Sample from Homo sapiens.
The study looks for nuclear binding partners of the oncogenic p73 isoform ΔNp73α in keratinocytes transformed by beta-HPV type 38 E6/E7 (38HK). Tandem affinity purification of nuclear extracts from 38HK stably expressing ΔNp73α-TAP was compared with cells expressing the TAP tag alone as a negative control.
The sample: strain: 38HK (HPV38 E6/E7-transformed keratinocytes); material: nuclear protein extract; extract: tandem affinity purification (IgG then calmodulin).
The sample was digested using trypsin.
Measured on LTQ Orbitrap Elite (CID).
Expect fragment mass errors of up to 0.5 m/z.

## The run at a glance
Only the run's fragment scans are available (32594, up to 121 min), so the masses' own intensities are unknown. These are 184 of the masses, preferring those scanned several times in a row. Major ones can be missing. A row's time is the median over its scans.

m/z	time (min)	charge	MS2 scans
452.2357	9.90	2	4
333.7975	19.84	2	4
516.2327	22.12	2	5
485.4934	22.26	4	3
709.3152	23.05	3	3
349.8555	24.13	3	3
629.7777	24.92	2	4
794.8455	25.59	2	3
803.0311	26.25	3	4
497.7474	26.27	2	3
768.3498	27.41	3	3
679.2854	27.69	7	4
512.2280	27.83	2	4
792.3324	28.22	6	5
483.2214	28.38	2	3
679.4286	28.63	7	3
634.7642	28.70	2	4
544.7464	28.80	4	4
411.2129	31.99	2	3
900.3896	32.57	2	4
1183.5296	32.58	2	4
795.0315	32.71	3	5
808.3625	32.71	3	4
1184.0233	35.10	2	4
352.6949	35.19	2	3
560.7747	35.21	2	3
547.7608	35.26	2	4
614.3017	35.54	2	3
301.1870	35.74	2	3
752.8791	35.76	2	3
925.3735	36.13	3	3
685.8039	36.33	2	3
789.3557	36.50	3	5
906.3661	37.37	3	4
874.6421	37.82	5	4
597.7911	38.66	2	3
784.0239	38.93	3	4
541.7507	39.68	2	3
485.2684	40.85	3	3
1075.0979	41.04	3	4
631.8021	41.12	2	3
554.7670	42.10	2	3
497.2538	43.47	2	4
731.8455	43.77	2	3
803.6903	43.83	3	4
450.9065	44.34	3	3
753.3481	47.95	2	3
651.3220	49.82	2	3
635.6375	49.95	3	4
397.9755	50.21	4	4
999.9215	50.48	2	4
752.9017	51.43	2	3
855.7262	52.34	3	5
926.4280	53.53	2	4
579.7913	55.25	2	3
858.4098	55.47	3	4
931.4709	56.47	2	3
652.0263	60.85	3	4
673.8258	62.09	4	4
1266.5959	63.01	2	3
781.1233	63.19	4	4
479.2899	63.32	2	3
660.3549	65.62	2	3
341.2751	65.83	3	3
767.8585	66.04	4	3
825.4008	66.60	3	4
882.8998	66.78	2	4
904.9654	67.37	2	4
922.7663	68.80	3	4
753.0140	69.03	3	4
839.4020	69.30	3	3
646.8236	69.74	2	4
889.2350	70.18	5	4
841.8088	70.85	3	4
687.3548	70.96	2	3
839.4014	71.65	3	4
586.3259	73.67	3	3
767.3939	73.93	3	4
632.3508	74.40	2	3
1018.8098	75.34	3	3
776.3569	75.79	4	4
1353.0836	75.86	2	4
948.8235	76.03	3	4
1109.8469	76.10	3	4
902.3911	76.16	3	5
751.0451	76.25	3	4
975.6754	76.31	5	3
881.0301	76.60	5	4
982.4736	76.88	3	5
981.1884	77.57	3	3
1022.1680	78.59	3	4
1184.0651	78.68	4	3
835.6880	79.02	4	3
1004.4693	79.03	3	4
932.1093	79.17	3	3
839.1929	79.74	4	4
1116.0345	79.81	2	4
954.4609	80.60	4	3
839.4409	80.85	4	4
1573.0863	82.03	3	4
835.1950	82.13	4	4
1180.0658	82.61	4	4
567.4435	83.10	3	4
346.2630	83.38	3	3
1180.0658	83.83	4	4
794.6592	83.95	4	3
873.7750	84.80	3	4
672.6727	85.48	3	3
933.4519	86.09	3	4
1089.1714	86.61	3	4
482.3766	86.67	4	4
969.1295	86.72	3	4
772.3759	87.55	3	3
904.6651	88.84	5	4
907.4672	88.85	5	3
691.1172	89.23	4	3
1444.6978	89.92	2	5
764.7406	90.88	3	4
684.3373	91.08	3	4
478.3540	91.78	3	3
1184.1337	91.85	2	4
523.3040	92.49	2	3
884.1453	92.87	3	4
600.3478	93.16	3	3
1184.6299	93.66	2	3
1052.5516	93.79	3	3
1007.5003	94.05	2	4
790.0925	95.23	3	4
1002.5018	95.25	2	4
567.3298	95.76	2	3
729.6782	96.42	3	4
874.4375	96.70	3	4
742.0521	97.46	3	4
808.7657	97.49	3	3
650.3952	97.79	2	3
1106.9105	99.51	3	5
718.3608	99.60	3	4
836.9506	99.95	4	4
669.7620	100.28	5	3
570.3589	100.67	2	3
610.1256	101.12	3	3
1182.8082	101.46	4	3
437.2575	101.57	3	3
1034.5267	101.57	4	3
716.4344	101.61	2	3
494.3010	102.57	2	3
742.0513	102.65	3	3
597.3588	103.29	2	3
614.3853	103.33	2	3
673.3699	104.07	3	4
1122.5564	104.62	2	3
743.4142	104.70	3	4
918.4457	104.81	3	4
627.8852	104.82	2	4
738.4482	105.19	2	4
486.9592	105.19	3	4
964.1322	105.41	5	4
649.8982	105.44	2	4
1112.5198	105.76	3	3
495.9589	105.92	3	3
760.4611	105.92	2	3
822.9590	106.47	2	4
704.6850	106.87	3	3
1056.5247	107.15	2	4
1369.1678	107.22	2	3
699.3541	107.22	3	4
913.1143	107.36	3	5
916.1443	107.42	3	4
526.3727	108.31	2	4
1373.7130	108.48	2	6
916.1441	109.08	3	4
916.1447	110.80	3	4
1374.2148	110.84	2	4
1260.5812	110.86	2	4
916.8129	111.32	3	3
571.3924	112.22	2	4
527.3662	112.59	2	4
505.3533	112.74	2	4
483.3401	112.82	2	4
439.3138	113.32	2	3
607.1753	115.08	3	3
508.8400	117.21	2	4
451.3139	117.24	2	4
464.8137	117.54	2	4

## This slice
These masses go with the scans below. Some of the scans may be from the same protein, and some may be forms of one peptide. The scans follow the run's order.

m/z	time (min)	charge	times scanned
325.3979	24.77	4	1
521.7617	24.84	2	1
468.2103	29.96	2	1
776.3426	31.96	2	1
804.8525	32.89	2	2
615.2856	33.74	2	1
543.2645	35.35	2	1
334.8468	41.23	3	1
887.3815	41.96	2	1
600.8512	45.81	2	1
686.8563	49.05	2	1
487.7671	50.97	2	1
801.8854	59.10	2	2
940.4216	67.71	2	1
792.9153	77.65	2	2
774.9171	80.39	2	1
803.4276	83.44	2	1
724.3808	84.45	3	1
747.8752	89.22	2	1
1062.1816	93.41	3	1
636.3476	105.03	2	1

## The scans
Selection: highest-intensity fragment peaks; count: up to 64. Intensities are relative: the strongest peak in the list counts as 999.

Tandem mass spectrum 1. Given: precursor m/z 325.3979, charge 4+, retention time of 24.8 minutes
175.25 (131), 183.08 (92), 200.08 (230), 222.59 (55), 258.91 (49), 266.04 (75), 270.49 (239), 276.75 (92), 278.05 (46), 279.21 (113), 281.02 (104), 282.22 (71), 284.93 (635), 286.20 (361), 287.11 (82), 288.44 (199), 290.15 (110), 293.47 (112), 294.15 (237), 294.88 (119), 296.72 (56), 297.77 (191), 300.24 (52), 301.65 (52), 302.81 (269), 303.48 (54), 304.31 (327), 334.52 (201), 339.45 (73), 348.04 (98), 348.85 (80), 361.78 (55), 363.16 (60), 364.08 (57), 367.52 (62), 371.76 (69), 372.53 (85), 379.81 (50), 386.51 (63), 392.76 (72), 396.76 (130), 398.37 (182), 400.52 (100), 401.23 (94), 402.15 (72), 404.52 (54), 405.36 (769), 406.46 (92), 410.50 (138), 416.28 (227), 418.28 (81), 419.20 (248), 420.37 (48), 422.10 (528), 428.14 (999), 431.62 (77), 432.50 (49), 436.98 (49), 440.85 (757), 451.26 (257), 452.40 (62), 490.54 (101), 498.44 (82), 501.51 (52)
Hits:
1. C(+57.02)HFIHNADER, 0.99
Ion assignments:
175.25 → y(1)
304.31 → y(2)
419.20 → y(3)
302.81 → y(5)(2+)
428.14 → y(7)(2+)
405.36 → b(6)(2+)
440.85 → b(7)(2+)
498.44 → b(8)(2+)
420.37 → y(3) M+1

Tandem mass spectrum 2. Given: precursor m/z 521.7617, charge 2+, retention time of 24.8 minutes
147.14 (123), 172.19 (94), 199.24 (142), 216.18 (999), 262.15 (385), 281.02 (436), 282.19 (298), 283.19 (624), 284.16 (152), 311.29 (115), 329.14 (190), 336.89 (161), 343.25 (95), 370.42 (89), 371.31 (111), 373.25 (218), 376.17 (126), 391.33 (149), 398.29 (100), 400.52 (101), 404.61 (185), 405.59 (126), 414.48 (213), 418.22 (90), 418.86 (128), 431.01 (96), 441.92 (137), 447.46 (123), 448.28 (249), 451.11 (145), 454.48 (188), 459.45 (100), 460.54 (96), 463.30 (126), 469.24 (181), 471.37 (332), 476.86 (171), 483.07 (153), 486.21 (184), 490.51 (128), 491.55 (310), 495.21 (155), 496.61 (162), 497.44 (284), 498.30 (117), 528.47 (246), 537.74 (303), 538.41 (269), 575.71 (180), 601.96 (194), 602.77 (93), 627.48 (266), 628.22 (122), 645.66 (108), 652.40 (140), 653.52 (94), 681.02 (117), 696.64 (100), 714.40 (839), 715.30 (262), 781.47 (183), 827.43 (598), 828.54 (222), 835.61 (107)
Hits:
1. TNLSVHEDK, 0.99
Ion assignments:
147.14 → y(1)
262.15 → y(2)
391.33 → y(3)
528.47 → y(4)
627.48 → y(5)
714.40 → y(6)
827.43 → y(7)
414.48 → y(7)(2+)
471.37 → y(8)(2+)
216.18 → b(2)
329.14 → b(3)
652.40 → b(6)
781.47 → b(7)
373.25 → y(3)-H2O
199.24 → b(2)-NH3
311.29 → b(3)-H2O
398.29 → b(4)-H2O
715.30 → y(6) M+1
828.54 → y(7) M+1

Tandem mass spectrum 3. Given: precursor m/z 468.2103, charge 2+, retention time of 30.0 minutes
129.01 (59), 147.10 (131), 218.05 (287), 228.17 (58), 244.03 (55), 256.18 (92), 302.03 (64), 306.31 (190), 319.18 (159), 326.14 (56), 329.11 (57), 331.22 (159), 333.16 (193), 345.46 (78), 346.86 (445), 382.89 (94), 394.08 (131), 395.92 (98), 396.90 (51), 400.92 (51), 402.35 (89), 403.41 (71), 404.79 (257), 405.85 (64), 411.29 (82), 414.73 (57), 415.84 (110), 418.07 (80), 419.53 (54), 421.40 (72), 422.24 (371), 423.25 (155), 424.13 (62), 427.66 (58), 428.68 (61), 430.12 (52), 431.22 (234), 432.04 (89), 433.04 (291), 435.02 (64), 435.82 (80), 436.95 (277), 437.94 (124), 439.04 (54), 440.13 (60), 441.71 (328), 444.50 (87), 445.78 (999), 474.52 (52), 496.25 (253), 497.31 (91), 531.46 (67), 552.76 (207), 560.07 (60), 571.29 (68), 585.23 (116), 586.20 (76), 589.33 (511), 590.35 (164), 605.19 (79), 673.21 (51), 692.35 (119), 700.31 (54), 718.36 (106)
Hits:
1. (+57.02)-C(+57.02)EEEIAK, 0.45
Ion assignments:
147.10 → y(1)
331.22 → y(3)
589.33 → y(5)
718.36 → y(6)
605.19 → b(4)
129.01 → y(1)-H2O
571.29 → y(5)-H2O
329.11 → b(2)-H2O
319.18 → a(2)
218.05 → b(1) or y(2)
590.35 → y(5) M+1

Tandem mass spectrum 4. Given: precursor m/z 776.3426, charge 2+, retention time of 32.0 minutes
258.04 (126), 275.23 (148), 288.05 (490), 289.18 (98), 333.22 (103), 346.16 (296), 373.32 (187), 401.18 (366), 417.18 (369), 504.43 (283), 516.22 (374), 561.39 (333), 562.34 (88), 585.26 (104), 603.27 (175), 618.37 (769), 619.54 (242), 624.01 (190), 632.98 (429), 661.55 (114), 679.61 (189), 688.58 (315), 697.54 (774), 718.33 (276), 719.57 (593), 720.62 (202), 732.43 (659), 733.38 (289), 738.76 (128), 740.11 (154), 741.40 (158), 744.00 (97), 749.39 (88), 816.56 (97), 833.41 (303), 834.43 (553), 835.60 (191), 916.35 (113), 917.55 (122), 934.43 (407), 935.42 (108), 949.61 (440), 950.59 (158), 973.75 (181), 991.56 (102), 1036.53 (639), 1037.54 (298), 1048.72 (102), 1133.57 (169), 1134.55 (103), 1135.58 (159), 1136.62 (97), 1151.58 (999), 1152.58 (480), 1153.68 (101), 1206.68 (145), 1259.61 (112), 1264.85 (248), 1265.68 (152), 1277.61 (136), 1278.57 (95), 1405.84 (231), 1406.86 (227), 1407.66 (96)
Hits:
1. SAEIDSDDTGGSAAQK, 0.99
Ion assignments:
275.23 → y(2)
346.16 → y(3)
417.18 → y(4)
504.43 → y(5)
561.39 → y(6)
618.37 → y(7)
719.57 → y(8)
834.43 → y(9)
949.61 → y(10)
1036.53 → y(11)
1151.58 → y(12)
1264.85 → y(13)
632.98 → y(13)(2+)
697.54 → y(14)(2+)
288.05 → b(3)
401.18 → b(4)
516.22 → b(5)
603.27 → b(6)
718.33 → b(7)
833.41 → b(8)
934.43 → b(9)
991.56 → b(10)
1135.58 → b(12)
1206.68 → b(13)
1277.61 → b(14)
1133.57 → y(12)-H2O
585.26 → b(6)-H2O
916.35 → b(9)-H2O
1259.61 → b(14)-H2O
373.32 → a(4)
562.34 → y(6) M+1
619.54 → y(7) M+1
720.62 → y(8) M+1
835.60 → y(9) M+1
935.42 → b(9) M+1
950.59 → y(10) M+1
1037.54 → y(11) M+1
1134.55 → y(12)-H2O M+1
1136.62 → b(12) M+1
1152.58 → y(12) M+1
1265.68 → y(13) M+1
1278.57 → b(14) M+1

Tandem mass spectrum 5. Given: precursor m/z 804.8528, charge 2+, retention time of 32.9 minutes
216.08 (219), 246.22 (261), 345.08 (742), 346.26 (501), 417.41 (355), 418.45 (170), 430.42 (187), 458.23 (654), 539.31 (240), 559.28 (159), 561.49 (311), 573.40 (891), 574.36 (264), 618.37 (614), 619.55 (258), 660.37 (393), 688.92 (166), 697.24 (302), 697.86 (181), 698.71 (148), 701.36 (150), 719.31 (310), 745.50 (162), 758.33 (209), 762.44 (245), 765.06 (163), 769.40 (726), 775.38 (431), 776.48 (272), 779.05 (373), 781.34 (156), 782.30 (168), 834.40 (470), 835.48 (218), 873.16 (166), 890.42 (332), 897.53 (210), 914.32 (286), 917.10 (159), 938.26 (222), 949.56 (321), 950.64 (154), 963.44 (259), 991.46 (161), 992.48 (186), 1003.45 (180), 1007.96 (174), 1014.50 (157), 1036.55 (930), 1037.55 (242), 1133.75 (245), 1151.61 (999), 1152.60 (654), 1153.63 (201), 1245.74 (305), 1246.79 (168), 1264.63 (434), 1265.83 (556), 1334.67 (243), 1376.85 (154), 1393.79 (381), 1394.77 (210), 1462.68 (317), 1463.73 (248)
Compared with scan 4, the neutral mass is about 57.02 Da heavier. The peaks in common include scan 4's y(6), y(7), y(8), y(9), y(10), y(11), y(12) and y(13). Moved by the same mass: that scan's b(3) to 345.08, b(4) to 458.23, b(5) to 573.40, b(6) to 660.37, b(7) to 775.38.
Hits:
1. (+57.02)-SAEIDSDDTGGSAAQK, 0.70
Ion assignments:
417.41 → y(4)
561.49 → y(6)
618.37 → y(7)
719.31 → y(8)
834.40 → y(9)
949.56 → y(10)
1036.55 → y(11)
1151.61 → y(12)
1264.63 → y(13)
1393.79 → y(14)
216.08 → b(2)
345.08 → b(3)
458.23 → b(4)
573.40 → b(5)
660.37 → b(6)
775.38 → b(7)
890.42 → b(8)
991.46 → b(9)
1334.67 → b(14)
1462.68 → b(15)
701.36 → y(8)-H2O
430.42 → a(4)
963.44 → a(9)
574.36 → b(5) M+1
619.55 → y(7) M+1
776.48 → b(7) M+1
835.48 → y(9) M+1
950.64 → y(10) M+1
1037.55 → y(11) M+1
1152.60 → y(12) M+1
1394.77 → y(14) M+1
1463.73 → b(15) M+1

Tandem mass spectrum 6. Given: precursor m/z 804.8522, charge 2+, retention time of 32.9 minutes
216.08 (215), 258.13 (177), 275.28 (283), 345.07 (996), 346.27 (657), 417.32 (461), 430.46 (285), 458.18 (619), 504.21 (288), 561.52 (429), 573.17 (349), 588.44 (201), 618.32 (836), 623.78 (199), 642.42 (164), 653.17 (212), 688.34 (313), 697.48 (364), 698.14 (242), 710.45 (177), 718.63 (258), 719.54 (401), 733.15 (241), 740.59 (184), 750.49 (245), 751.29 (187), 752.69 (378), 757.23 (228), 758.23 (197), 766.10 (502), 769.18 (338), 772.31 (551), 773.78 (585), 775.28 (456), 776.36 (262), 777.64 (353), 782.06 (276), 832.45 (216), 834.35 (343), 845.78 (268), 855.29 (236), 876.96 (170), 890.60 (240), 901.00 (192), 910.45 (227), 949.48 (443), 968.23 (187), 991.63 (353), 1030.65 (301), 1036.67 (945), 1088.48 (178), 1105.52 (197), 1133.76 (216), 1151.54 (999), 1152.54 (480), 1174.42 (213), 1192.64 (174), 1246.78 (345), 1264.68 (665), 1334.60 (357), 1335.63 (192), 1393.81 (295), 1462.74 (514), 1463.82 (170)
Compared with scan 4, this peptide measures about 57.02 Da heavier. The peaks in common include scan 4's y(7), y(8), y(9), y(10), y(11), y(12), y(13) and y(14)(2+). Moved by the same mass: that scan's b(3) to 345.07, b(4) to 458.18, b(5) to 573.17, b(7) to 775.28, b(8) to 890.60.
Hits:
1. (+57.02)-SAEIDSDDTGGSAAQK, 0.85
Ion assignments:
275.28 → y(2)
417.32 → y(4)
504.21 → y(5)
561.52 → y(6)
618.32 → y(7)
719.54 → y(8)
834.35 → y(9)
949.48 → y(10)
1036.67 → y(11)
1151.54 → y(12)
1264.68 → y(13)
1393.81 → y(14)
697.48 → y(14)(2+)
733.15 → y(15)(2+)
216.08 → b(2)
345.07 → b(3)
458.18 → b(4)
573.17 → b(5)
775.28 → b(7)
890.60 → b(8)
991.63 → b(9)
1105.52 → b(11)
1192.64 → b(12)
1334.60 → b(14)
1462.74 → b(15)
258.13 → y(2)-NH3
642.42 → b(6)-H2O
757.23 → b(7)-H2O
1174.42 → b(12)-H2O
776.36 → b(7) M+1
1152.54 → y(12) M+1
1335.63 → b(14) M+1
1463.82 → b(15) M+1

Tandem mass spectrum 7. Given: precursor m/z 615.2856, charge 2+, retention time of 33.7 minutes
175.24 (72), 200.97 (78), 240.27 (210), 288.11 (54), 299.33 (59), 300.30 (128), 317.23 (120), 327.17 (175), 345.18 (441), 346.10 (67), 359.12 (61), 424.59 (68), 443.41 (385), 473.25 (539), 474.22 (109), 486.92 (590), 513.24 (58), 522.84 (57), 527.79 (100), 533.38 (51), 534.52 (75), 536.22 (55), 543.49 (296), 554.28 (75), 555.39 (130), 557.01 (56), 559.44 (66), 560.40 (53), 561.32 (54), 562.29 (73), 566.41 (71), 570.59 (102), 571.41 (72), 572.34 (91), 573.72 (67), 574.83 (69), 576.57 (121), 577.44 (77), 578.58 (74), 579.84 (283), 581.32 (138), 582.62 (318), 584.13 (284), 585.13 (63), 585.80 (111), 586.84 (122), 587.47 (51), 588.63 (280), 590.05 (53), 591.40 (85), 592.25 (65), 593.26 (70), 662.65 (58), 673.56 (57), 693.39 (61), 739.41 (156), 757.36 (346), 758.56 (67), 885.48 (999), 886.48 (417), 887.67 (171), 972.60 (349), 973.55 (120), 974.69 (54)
Hits:
1. GSISPDAEPNDK, 0.99
Ion assignments:
473.25 → y(4)
885.48 → y(8)
443.41 → y(8)(2+)
972.60 → y(9)
486.92 → y(9)(2+)
543.49 → y(10)(2+)
586.84 → y(11)(2+)
345.18 → b(4)
757.36 → b(8)
359.12 → y(3)-NH3
240.27 → b(3)-H2O
327.17 → b(4)-H2O
739.41 → b(8)-H2O
317.23 → a(4)
474.22 → y(4) M+1
886.48 → y(8) M+1
973.55 → y(9) M+1

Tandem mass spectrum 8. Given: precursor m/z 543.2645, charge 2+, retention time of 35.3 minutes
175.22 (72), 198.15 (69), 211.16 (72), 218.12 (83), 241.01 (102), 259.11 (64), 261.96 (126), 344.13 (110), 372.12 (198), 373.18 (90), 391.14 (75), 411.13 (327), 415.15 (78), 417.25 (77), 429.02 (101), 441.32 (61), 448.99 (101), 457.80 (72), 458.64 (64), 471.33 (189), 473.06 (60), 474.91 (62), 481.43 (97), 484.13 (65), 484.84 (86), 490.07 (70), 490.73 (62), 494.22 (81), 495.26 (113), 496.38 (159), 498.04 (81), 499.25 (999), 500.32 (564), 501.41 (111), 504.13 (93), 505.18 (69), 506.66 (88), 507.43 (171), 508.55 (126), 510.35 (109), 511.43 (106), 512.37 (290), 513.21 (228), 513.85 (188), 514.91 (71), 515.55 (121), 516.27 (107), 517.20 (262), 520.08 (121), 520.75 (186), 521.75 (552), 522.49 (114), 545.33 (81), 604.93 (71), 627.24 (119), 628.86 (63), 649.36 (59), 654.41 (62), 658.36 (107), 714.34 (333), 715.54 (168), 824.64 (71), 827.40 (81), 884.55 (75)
Against scan 2, this peptide measures about 43.01 Da heavier. Recurring here: that scan's y(2), y(3), y(5), y(6), y(7) and y(8)(2+). Moved by the same mass: scan 2's b(2) to 259.11, b(3) to 372.12.
Hits:
1. (+43.01)-TNLSVHEDK, 0.90
Ion assignments:
261.96 → y(2)
391.14 → y(3)
627.24 → y(5)
714.34 → y(6)
827.40 → y(7)
471.33 → y(8)(2+)
259.11 → b(2)
372.12 → b(3)
241.01 → b(2)-H2O
441.32 → b(4)-H2O
344.13 → a(3)

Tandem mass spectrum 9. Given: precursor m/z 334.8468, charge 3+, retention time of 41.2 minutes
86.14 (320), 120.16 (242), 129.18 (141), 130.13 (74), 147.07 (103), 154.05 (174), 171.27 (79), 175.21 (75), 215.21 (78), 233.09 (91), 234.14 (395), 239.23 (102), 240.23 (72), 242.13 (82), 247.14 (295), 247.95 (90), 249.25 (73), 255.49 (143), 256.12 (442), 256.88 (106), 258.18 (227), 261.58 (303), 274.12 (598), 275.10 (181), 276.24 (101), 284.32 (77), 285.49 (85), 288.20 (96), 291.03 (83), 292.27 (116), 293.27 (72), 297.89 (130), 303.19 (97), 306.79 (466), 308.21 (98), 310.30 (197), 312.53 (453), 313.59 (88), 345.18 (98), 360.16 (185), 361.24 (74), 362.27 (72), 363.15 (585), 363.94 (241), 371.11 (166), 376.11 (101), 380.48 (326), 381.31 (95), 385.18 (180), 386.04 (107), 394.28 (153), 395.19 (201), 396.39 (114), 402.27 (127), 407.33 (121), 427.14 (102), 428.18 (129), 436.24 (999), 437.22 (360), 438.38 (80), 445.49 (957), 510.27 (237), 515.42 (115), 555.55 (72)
Hits:
1. LEHLFESK, 0.99
Ion assignments:
147.07 → y(1)
234.14 → y(2)
363.15 → y(3)
510.27 → y(4)
256.12 → y(4)(2+)
312.53 → y(5)(2+)
445.49 → y(7)(2+)
385.18 → b(6)(2+)
215.21 → a(2)
380.48 → y(6)(2+) or b(3)
86.14 → imm(L/I)
120.16 → imm(F)

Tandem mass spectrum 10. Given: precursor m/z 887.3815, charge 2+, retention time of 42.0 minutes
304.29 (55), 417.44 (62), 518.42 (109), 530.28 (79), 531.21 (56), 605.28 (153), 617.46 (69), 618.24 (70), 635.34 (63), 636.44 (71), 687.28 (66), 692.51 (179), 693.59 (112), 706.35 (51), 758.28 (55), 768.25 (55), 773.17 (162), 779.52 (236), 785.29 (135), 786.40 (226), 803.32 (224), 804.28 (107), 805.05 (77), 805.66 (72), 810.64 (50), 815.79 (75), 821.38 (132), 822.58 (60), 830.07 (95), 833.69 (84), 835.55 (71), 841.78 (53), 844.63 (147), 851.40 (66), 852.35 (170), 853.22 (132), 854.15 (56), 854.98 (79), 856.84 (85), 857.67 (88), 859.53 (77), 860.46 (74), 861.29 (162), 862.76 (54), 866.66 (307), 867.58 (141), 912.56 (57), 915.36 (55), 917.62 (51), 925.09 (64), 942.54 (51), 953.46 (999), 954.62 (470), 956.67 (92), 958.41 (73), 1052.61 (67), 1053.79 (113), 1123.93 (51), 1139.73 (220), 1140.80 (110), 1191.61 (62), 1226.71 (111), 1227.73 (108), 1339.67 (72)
Hits:
1. DNC(+57.02)SASSVSSSSSTLER, 0.99
Ion assignments:
304.29 → y(2)
417.44 → y(3)
518.42 → y(4)
692.51 → y(6)
779.52 → y(7)
866.66 → y(8)
953.46 → y(9)
1052.61 → y(10)
1139.73 → y(11)
1226.71 → y(12)
773.17 → y(15)(2+)
830.07 → y(16)(2+)
635.34 → b(6)
821.38 → b(8)
530.28 → b(5)-H2O
617.46 → b(6)-H2O
618.24 → b(6)-NH3
803.32 → b(8)-H2O
1339.67 → b(14)-H2O
804.28 → b(8)-H2O M+1
867.58 → y(8) M+1
954.62 → y(9) M+1
1140.80 → y(11) M+1
1227.73 → y(12) M+1

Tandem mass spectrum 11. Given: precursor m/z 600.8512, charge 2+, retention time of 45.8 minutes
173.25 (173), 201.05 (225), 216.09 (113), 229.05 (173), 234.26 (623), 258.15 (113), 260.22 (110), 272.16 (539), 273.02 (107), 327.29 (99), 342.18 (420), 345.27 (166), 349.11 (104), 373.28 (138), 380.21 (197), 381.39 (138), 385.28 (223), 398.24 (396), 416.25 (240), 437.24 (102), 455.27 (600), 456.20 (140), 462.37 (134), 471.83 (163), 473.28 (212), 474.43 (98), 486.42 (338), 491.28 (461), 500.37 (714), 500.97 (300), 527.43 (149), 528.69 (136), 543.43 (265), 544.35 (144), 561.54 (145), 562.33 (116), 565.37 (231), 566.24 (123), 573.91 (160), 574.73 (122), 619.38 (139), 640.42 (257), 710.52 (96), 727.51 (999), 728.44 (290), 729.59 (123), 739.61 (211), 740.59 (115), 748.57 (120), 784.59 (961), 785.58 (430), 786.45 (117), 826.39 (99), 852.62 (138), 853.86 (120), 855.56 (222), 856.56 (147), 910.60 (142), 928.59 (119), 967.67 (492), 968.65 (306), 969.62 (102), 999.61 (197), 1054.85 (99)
Hits:
1. RQEIIVLDSK, 0.95
Ion assignments:
234.26 → y(2)
349.11 → y(3)
462.37 → y(4)
561.54 → y(5)
527.43 → b(4)
640.42 → b(5)
739.61 → b(6)
852.62 → b(7)
967.67 → b(8)
1054.85 → b(9)
543.43 → y(5)-H2O
740.59 → b(6) M+1
968.65 → b(8) M+1

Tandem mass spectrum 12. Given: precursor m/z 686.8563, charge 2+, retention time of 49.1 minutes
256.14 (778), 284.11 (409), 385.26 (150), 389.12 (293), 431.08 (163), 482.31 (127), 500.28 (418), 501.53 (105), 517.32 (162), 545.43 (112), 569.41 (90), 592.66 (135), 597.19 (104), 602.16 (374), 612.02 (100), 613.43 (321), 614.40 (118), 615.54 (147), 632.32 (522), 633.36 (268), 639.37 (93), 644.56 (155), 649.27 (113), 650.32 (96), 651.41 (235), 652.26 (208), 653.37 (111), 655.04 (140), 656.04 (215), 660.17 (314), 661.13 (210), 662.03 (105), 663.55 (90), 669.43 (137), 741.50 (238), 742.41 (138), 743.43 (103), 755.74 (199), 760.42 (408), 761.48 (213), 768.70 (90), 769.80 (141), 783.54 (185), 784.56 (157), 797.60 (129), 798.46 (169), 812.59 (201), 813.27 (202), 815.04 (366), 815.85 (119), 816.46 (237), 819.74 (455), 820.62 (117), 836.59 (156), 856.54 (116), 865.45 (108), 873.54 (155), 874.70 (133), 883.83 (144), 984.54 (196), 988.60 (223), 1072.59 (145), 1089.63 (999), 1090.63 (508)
Hits:
1. (+57.02)-LITDLQDQNQK, 0.85
Ion assignments:
389.12 → y(3)
517.32 → y(4)
632.32 → y(5)
760.42 → y(6)
873.54 → y(7)
988.60 → y(8)
1089.63 → y(9)
545.43 → y(9)(2+)
602.16 → y(10)(2+)
284.11 → b(2)
385.26 → b(3)
500.28 → b(4)
613.43 → b(5)
741.50 → b(6)
856.54 → b(7)
984.54 → b(8)
1072.59 → y(9)-NH3
482.31 → b(4)-H2O
256.14 → a(2)
614.40 → b(5) M+1
633.36 → y(5) M+1
761.48 → y(6) M+1
1090.63 → y(9) M+1

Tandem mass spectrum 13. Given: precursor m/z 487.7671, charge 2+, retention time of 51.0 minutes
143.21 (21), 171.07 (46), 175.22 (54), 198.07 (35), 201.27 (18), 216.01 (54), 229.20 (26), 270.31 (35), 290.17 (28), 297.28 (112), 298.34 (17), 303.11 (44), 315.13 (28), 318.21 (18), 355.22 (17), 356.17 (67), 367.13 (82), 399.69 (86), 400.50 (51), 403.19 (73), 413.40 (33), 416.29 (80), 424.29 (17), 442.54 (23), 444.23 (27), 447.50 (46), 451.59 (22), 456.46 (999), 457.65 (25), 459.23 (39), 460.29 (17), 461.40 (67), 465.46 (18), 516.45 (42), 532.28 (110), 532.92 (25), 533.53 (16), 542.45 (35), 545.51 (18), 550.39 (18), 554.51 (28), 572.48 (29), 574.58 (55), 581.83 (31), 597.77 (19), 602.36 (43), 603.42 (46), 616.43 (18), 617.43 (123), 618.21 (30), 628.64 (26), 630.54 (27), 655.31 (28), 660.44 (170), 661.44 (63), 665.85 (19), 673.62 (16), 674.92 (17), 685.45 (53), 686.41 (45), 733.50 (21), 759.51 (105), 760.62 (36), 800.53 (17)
Hits:
1. (+57.02)-GTVGSILDR, 0.65
Ion assignments:
175.22 → y(1)
290.17 → y(2)
516.45 → y(4)
603.42 → y(5)
660.44 → y(6)
759.51 → y(7)
315.13 → b(3)
459.23 → b(5)
572.48 → b(6)
685.45 → b(7)
800.53 → b(8)
198.07 → b(2)-H2O
297.28 → b(3)-H2O
460.29 → b(5) M+1
661.44 → y(6) M+1
760.62 → y(7) M+1

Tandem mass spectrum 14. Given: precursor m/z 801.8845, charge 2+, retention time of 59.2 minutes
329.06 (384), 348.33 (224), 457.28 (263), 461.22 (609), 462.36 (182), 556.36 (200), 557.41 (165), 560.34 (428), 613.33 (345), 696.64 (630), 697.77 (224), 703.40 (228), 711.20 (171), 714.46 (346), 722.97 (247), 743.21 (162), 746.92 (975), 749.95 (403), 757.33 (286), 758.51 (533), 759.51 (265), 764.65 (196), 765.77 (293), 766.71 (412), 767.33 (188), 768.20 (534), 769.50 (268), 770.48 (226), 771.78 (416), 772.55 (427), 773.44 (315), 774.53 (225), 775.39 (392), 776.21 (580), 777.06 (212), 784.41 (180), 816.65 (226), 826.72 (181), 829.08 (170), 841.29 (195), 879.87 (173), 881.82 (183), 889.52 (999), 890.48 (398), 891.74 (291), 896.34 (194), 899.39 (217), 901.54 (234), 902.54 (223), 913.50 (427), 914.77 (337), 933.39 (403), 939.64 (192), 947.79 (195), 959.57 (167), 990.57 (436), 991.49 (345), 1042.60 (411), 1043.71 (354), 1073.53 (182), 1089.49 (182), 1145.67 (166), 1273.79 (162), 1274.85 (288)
Hits:
1. (+43.01)-DEEINQQSQLVEK, 0.30
Ion assignments:
703.40 → y(6)
959.57 → y(8)
1073.53 → y(9)
722.97 → y(12)(2+)

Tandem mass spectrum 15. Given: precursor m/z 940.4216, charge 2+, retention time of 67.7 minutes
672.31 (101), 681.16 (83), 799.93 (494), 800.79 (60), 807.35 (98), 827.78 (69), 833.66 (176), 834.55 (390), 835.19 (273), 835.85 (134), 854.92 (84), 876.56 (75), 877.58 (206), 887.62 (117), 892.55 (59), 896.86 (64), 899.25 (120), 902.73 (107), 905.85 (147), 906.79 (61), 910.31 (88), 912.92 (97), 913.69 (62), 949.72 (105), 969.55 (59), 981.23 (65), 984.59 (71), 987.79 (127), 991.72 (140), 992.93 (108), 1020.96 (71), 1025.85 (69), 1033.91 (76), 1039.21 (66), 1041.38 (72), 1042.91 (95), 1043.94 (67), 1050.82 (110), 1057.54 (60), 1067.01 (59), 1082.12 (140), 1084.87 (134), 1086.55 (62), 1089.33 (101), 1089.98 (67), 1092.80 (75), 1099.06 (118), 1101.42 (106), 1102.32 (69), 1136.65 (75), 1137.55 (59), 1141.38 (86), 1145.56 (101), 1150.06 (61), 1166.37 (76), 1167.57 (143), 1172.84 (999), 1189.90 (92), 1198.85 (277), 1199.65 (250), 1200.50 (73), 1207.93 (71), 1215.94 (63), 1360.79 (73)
Hits: unknown

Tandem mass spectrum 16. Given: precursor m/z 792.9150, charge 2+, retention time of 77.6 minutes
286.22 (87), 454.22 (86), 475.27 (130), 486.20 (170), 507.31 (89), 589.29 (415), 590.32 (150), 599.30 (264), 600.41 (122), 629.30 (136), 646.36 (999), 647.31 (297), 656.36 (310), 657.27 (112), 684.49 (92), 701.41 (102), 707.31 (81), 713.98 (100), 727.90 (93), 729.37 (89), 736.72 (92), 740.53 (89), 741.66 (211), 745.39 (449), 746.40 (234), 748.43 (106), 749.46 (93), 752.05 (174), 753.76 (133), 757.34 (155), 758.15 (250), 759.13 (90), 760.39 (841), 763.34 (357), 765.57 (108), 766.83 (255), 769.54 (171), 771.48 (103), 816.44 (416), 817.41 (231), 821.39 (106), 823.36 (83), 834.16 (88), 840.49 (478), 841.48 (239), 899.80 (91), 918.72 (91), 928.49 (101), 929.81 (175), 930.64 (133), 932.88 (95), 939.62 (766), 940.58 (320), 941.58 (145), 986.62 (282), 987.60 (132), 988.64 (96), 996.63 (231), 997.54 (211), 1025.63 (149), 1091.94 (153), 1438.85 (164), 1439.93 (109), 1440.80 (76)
Hits:
1. (+57.02)-DLAEIGIAVGNNDVK, 0.90
Ion assignments:
475.27 → y(4)
589.29 → y(5)
646.36 → y(6)
745.39 → y(7)
816.44 → y(8)
986.62 → y(10)
286.22 → b(2)
486.20 → b(4)
599.30 → b(5)
656.36 → b(6)
769.54 → b(7)
840.49 → b(8)
939.62 → b(9)
996.63 → b(10)
1438.85 → b(14)
629.30 → y(6)-NH3
590.32 → y(5) M+1
600.41 → b(5) M+1
647.31 → y(6) M+1
657.27 → b(6) M+1
746.40 → y(7) M+1
817.41 → y(8) M+1
841.48 → b(8) M+1
940.58 → b(9) M+1
987.60 → y(10) M+1
1439.93 → b(14) M+1

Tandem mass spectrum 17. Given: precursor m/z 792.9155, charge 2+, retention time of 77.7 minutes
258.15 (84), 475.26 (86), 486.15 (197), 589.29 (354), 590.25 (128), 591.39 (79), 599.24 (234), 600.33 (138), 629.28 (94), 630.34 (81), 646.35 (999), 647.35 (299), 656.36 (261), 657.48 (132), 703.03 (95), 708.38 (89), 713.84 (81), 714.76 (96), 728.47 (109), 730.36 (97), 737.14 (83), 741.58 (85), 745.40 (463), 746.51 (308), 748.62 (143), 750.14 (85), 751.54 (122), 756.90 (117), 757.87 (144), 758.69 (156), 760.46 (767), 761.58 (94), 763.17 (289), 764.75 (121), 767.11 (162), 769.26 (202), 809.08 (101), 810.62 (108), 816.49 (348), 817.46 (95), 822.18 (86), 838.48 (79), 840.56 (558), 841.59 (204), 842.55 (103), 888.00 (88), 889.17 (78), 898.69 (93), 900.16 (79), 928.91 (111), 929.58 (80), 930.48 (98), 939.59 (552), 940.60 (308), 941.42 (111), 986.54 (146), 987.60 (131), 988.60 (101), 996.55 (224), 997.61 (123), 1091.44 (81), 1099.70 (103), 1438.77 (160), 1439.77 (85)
Same precursor as scan 16 and at about the same time. Shared peaks include that scan's b(10), b(14), y(4), y(5), y(6), y(7), y(8) and y(10).
Hits:
1. (+57.02)-DLAEIGIAVGNNDVK, 0.75
Ion assignments:
475.26 → y(4)
589.29 → y(5)
646.35 → y(6)
745.40 → y(7)
816.49 → y(8)
929.58 → y(9)
986.54 → y(10)
1099.70 → y(11)
486.15 → b(4)
599.24 → b(5)
656.36 → b(6)
840.56 → b(8)
939.59 → b(9)
996.55 → b(10)
1438.77 → b(14)
629.28 → y(6)-NH3
258.15 → a(2)
590.25 → y(5) M+1
647.35 → y(6) M+1
657.48 → b(6) M+1
817.46 → y(8) M+1
841.59 → b(8) M+1
940.60 → b(9) M+1
997.61 → b(10) M+1
1439.77 → b(14) M+1

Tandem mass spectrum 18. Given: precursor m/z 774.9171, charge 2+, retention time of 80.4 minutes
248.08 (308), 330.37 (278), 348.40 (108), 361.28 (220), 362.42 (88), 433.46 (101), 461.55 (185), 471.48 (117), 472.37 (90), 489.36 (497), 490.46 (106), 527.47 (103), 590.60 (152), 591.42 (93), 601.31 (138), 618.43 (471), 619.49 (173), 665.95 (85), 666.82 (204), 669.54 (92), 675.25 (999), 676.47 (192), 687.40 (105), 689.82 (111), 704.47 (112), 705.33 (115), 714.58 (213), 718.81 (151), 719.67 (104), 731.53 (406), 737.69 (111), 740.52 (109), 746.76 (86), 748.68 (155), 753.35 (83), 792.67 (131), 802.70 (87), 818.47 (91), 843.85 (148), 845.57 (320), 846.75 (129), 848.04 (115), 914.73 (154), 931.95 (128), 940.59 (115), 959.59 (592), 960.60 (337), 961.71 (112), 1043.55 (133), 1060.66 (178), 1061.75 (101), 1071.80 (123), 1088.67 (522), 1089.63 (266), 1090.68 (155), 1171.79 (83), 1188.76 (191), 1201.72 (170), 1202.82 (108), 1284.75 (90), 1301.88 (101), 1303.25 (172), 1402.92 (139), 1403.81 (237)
Hits:
1. ISFLENNLEQLTK, 0.99
Ion assignments:
248.08 → y(2)
361.28 → y(3)
489.36 → y(4)
618.43 → y(5)
731.53 → y(6)
845.57 → y(7)
959.59 → y(8)
1088.67 → y(9)
1201.72 → y(10)
675.25 → y(11)(2+)
348.40 → b(3)
704.47 → b(6)
818.47 → b(7)
1060.66 → b(9)
1188.76 → b(10)
1301.88 → b(11)
1402.92 → b(12)
687.40 → b(6)-NH3
1043.55 → b(9)-NH3
1284.75 → b(11)-NH3
433.46 → a(4)
601.31 → y(10)(2+) or y(5)-NH3
490.46 → y(4) M+1
619.49 → y(5) M+1
846.75 → y(7) M+1
960.60 → y(8) M+1
1061.75 → b(9) M+1
1089.63 → y(9) M+1
1202.82 → y(10) M+1

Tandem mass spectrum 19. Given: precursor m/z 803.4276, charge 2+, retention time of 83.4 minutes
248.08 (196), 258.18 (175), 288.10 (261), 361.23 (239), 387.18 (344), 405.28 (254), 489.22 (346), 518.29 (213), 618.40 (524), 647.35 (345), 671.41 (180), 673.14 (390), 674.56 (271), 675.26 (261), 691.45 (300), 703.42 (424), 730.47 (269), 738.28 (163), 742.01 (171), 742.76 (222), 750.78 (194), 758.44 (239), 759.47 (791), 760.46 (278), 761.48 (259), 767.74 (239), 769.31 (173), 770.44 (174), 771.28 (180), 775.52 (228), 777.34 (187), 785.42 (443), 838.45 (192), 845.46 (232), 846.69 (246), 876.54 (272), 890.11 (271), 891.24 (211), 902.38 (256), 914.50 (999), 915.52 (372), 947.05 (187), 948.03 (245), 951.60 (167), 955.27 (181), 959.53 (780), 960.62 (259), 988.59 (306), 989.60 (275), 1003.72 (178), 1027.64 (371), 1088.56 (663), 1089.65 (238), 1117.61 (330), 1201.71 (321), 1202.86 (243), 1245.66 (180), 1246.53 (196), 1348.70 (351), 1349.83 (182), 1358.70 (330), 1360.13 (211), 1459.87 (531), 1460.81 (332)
Compared with scan 18, this peptide measures about 57.02 Da heavier. Recurring here: scan 18's y(2), y(3), y(4), y(5), y(7), y(8), y(9) and y(10). Moved by the same mass: that scan's b(3) to 405.28, b(9) to 1117.61, b(10) to 1245.66, b(11) to 1358.70, b(12) to 1459.87.
Hits:
1. (+57.02)-ISFLENNLEQLTK, 0.70
Ion assignments:
248.08 → y(2)
361.23 → y(3)
489.22 → y(4)
618.40 → y(5)
845.46 → y(7)
959.53 → y(8)
1088.56 → y(9)
1201.71 → y(10)
1348.70 → y(11)
258.18 → b(2)
405.28 → b(3)
518.29 → b(4)
647.35 → b(5)
988.59 → b(8)
1117.61 → b(9)
1245.66 → b(10)
1358.70 → b(11)
1459.87 → b(12)
387.18 → b(3)-H2O
960.62 → y(8) M+1
1089.65 → y(9) M+1
1202.86 → y(10) M+1
1349.83 → y(11) M+1
1460.81 → b(12) M+1

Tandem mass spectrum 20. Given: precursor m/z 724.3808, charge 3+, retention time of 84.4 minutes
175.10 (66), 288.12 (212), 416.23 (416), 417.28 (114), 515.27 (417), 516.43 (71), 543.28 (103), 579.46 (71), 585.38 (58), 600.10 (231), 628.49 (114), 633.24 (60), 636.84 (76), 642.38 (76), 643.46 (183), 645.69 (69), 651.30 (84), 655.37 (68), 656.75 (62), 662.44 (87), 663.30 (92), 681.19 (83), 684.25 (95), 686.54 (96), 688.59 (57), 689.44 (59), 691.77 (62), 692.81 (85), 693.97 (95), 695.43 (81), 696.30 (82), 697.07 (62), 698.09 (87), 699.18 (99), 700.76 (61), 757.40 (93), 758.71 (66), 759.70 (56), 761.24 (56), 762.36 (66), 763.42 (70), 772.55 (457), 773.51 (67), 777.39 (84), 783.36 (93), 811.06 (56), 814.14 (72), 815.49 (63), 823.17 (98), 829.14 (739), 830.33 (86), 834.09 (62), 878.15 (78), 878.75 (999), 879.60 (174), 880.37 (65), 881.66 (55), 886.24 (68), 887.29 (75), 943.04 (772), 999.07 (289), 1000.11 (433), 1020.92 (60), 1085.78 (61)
Hits: no confident match

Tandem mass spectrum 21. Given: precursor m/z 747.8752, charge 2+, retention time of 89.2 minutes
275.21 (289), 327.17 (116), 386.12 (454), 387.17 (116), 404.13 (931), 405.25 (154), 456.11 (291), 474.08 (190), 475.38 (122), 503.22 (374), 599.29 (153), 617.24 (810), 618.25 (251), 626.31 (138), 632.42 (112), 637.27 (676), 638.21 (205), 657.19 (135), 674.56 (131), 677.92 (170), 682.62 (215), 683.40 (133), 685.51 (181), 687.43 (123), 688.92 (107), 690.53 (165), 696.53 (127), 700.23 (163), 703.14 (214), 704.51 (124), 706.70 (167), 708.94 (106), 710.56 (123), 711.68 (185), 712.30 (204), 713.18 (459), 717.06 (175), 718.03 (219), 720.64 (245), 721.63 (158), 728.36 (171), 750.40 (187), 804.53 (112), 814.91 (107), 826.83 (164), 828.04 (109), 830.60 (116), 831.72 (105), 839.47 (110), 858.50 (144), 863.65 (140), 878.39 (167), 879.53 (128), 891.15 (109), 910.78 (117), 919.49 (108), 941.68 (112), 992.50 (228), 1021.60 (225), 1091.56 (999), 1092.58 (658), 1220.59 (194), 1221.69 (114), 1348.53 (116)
Hits:
1. (+43.01)-SLTEYLQNVEQK, 0.90
Ion assignments:
275.21 → y(2)
404.13 → y(3)
503.22 → y(4)
617.24 → y(5)
858.50 → y(7)
1021.60 → y(8)
626.31 → y(10)(2+)
474.08 → b(4)
637.27 → b(5)
750.40 → b(6)
878.39 → b(7)
992.50 → b(8)
1091.56 → b(9)
1220.59 → b(10)
1348.53 → b(11)
599.29 → y(5)-H2O
728.36 → y(6)-NH3
327.17 → b(3)-H2O
405.25 → y(3) M+1
618.25 → y(5) M+1
638.21 → b(5) M+1
1092.58 → b(9) M+1
1221.69 → b(10) M+1

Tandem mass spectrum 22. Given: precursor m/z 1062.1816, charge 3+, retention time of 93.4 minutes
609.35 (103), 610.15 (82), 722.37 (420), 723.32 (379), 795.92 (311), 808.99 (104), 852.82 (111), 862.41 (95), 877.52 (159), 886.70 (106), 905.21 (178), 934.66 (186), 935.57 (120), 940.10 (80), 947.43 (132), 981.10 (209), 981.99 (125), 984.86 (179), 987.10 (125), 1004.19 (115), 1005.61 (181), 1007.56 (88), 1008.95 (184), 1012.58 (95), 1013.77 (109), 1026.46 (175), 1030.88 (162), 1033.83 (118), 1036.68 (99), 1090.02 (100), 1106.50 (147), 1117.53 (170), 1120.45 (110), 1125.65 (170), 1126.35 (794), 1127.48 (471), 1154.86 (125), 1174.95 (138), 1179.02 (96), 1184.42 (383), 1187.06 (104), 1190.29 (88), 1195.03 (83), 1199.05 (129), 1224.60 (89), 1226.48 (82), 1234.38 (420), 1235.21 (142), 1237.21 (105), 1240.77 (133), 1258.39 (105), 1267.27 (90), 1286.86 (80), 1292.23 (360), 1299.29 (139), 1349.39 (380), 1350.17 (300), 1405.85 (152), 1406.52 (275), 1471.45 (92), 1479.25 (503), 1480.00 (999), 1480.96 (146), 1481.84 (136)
Hits:
1. VQFLDDTDPFNSTNFPEPSRPPLFTFR, 0.99
Ion assignments:
877.52 → y(7)
1120.45 → y(9)
722.37 → y(12)(2+)
795.92 → y(13)(2+)
852.82 → y(14)(2+)
947.43 → y(16)(2+)
1004.19 → y(17)(2+)
1126.35 → y(19)(2+)
1234.38 → y(21)(2+)
1349.39 → y(23)(2+)
1405.85 → y(24)(2+)
1479.25 → y(25)(2+)
1154.86 → b(20)(2+)
1299.29 → b(23)-H2O(2+)

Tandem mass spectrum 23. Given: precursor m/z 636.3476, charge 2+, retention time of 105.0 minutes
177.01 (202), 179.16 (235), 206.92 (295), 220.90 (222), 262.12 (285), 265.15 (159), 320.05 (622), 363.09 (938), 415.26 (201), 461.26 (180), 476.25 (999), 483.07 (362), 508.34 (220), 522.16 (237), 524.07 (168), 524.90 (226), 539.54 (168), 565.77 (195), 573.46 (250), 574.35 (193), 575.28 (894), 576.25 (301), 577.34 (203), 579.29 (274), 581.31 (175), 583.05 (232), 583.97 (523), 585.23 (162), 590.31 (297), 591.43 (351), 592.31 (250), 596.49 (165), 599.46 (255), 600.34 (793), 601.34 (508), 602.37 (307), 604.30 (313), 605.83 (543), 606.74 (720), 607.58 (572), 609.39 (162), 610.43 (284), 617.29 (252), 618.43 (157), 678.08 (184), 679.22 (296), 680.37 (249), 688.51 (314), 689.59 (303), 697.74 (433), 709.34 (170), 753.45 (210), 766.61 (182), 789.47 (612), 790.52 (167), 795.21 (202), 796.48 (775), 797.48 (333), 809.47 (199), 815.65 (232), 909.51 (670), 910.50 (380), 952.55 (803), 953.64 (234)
Hits:
1. (+43.01)-YLYTLVITDK, 0.90
Ion assignments:
262.12 → y(2)
363.09 → y(3)
476.25 → y(4)
575.28 → y(5)
688.51 → y(6)
789.47 → y(7)
952.55 → y(8)
206.92 → b(1)
320.05 → b(2)
483.07 → b(3)
796.48 → b(6)
909.51 → b(7)
679.22 → b(5)-H2O
179.16 → a(1)
576.25 → y(5) M+1
790.52 → y(7) M+1
797.48 → b(6) M+1
910.50 → b(7) M+1
953.64 → y(8) M+1

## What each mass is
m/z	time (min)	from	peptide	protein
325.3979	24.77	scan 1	C(+57.02)HFIHNADER	ZFP36L2
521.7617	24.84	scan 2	TNLSVHEDK	KIF5B (or a close relative)
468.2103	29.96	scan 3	(+57.02)-C(+57.02)EEEIAK (only a guess)	KIF5B, if the peptide is right
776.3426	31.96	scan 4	SAEIDSDDTGGSAAQK	KIF5B
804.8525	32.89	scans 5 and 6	(+57.02)-SAEIDSDDTGGSAAQK	KIF5B
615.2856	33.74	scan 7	GSISPDAEPNDK	FHOD3
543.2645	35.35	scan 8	(+43.01)-TNLSVHEDK	KIF5B (or a close relative)
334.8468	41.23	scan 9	LEHLFESK	FHOD3
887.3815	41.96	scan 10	DNC(+57.02)SASSVSSSSSTLER	FHOD3
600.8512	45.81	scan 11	RQEIIVLDSK	FHOD3
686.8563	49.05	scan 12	(+57.02)-LITDLQDQNQK	KIF5B
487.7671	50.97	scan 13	(+57.02)-GTVGSILDR (uncertain)	ABCE1, if the peptide is right
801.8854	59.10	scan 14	(+43.01)-DEEINQQSQLVEK (only a guess)	KIF5B, if the peptide is right
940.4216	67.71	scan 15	not assigned	-
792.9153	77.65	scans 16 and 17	(+57.02)-DLAEIGIAVGNNDVK	KIF5B
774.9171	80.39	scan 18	ISFLENNLEQLTK	KIF5B (or a close relative)
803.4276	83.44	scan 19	(+57.02)-ISFLENNLEQLTK (uncertain)	KIF5B (or a close relative), if the peptide is right
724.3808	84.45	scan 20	not assigned	-
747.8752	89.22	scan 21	(+43.01)-SLTEYLQNVEQK	KIF5B
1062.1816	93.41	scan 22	VQFLDDTDPFNSTNFPEPSRPPLFTFR	FHOD3
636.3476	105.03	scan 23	(+43.01)-YLYTLVITDK	RPL38

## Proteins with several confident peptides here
- Scans 2, 4, 6, 8, 12, 16, 18 and 21: 6 peptides of Kinesin-1 heavy chain (KIF5B, P33176). These scans cover residues 151-159, 561-575, 645-656, 729-739, 814-829 and 832-844 of its 963 residues. 2 of the peptides could also come from a close relative. Scans 3, 5, 14, 17 and 19 may belong here too.
- Scans 7, 9, 10, 11 and 22: 5 peptides of FH1/FH2 domain-containing protein 3 (FHOD3, Q2V2M9). These scans cover residues 8-34, 623-639, 760-771, 932-939 and 955-964 of its 1422 residues.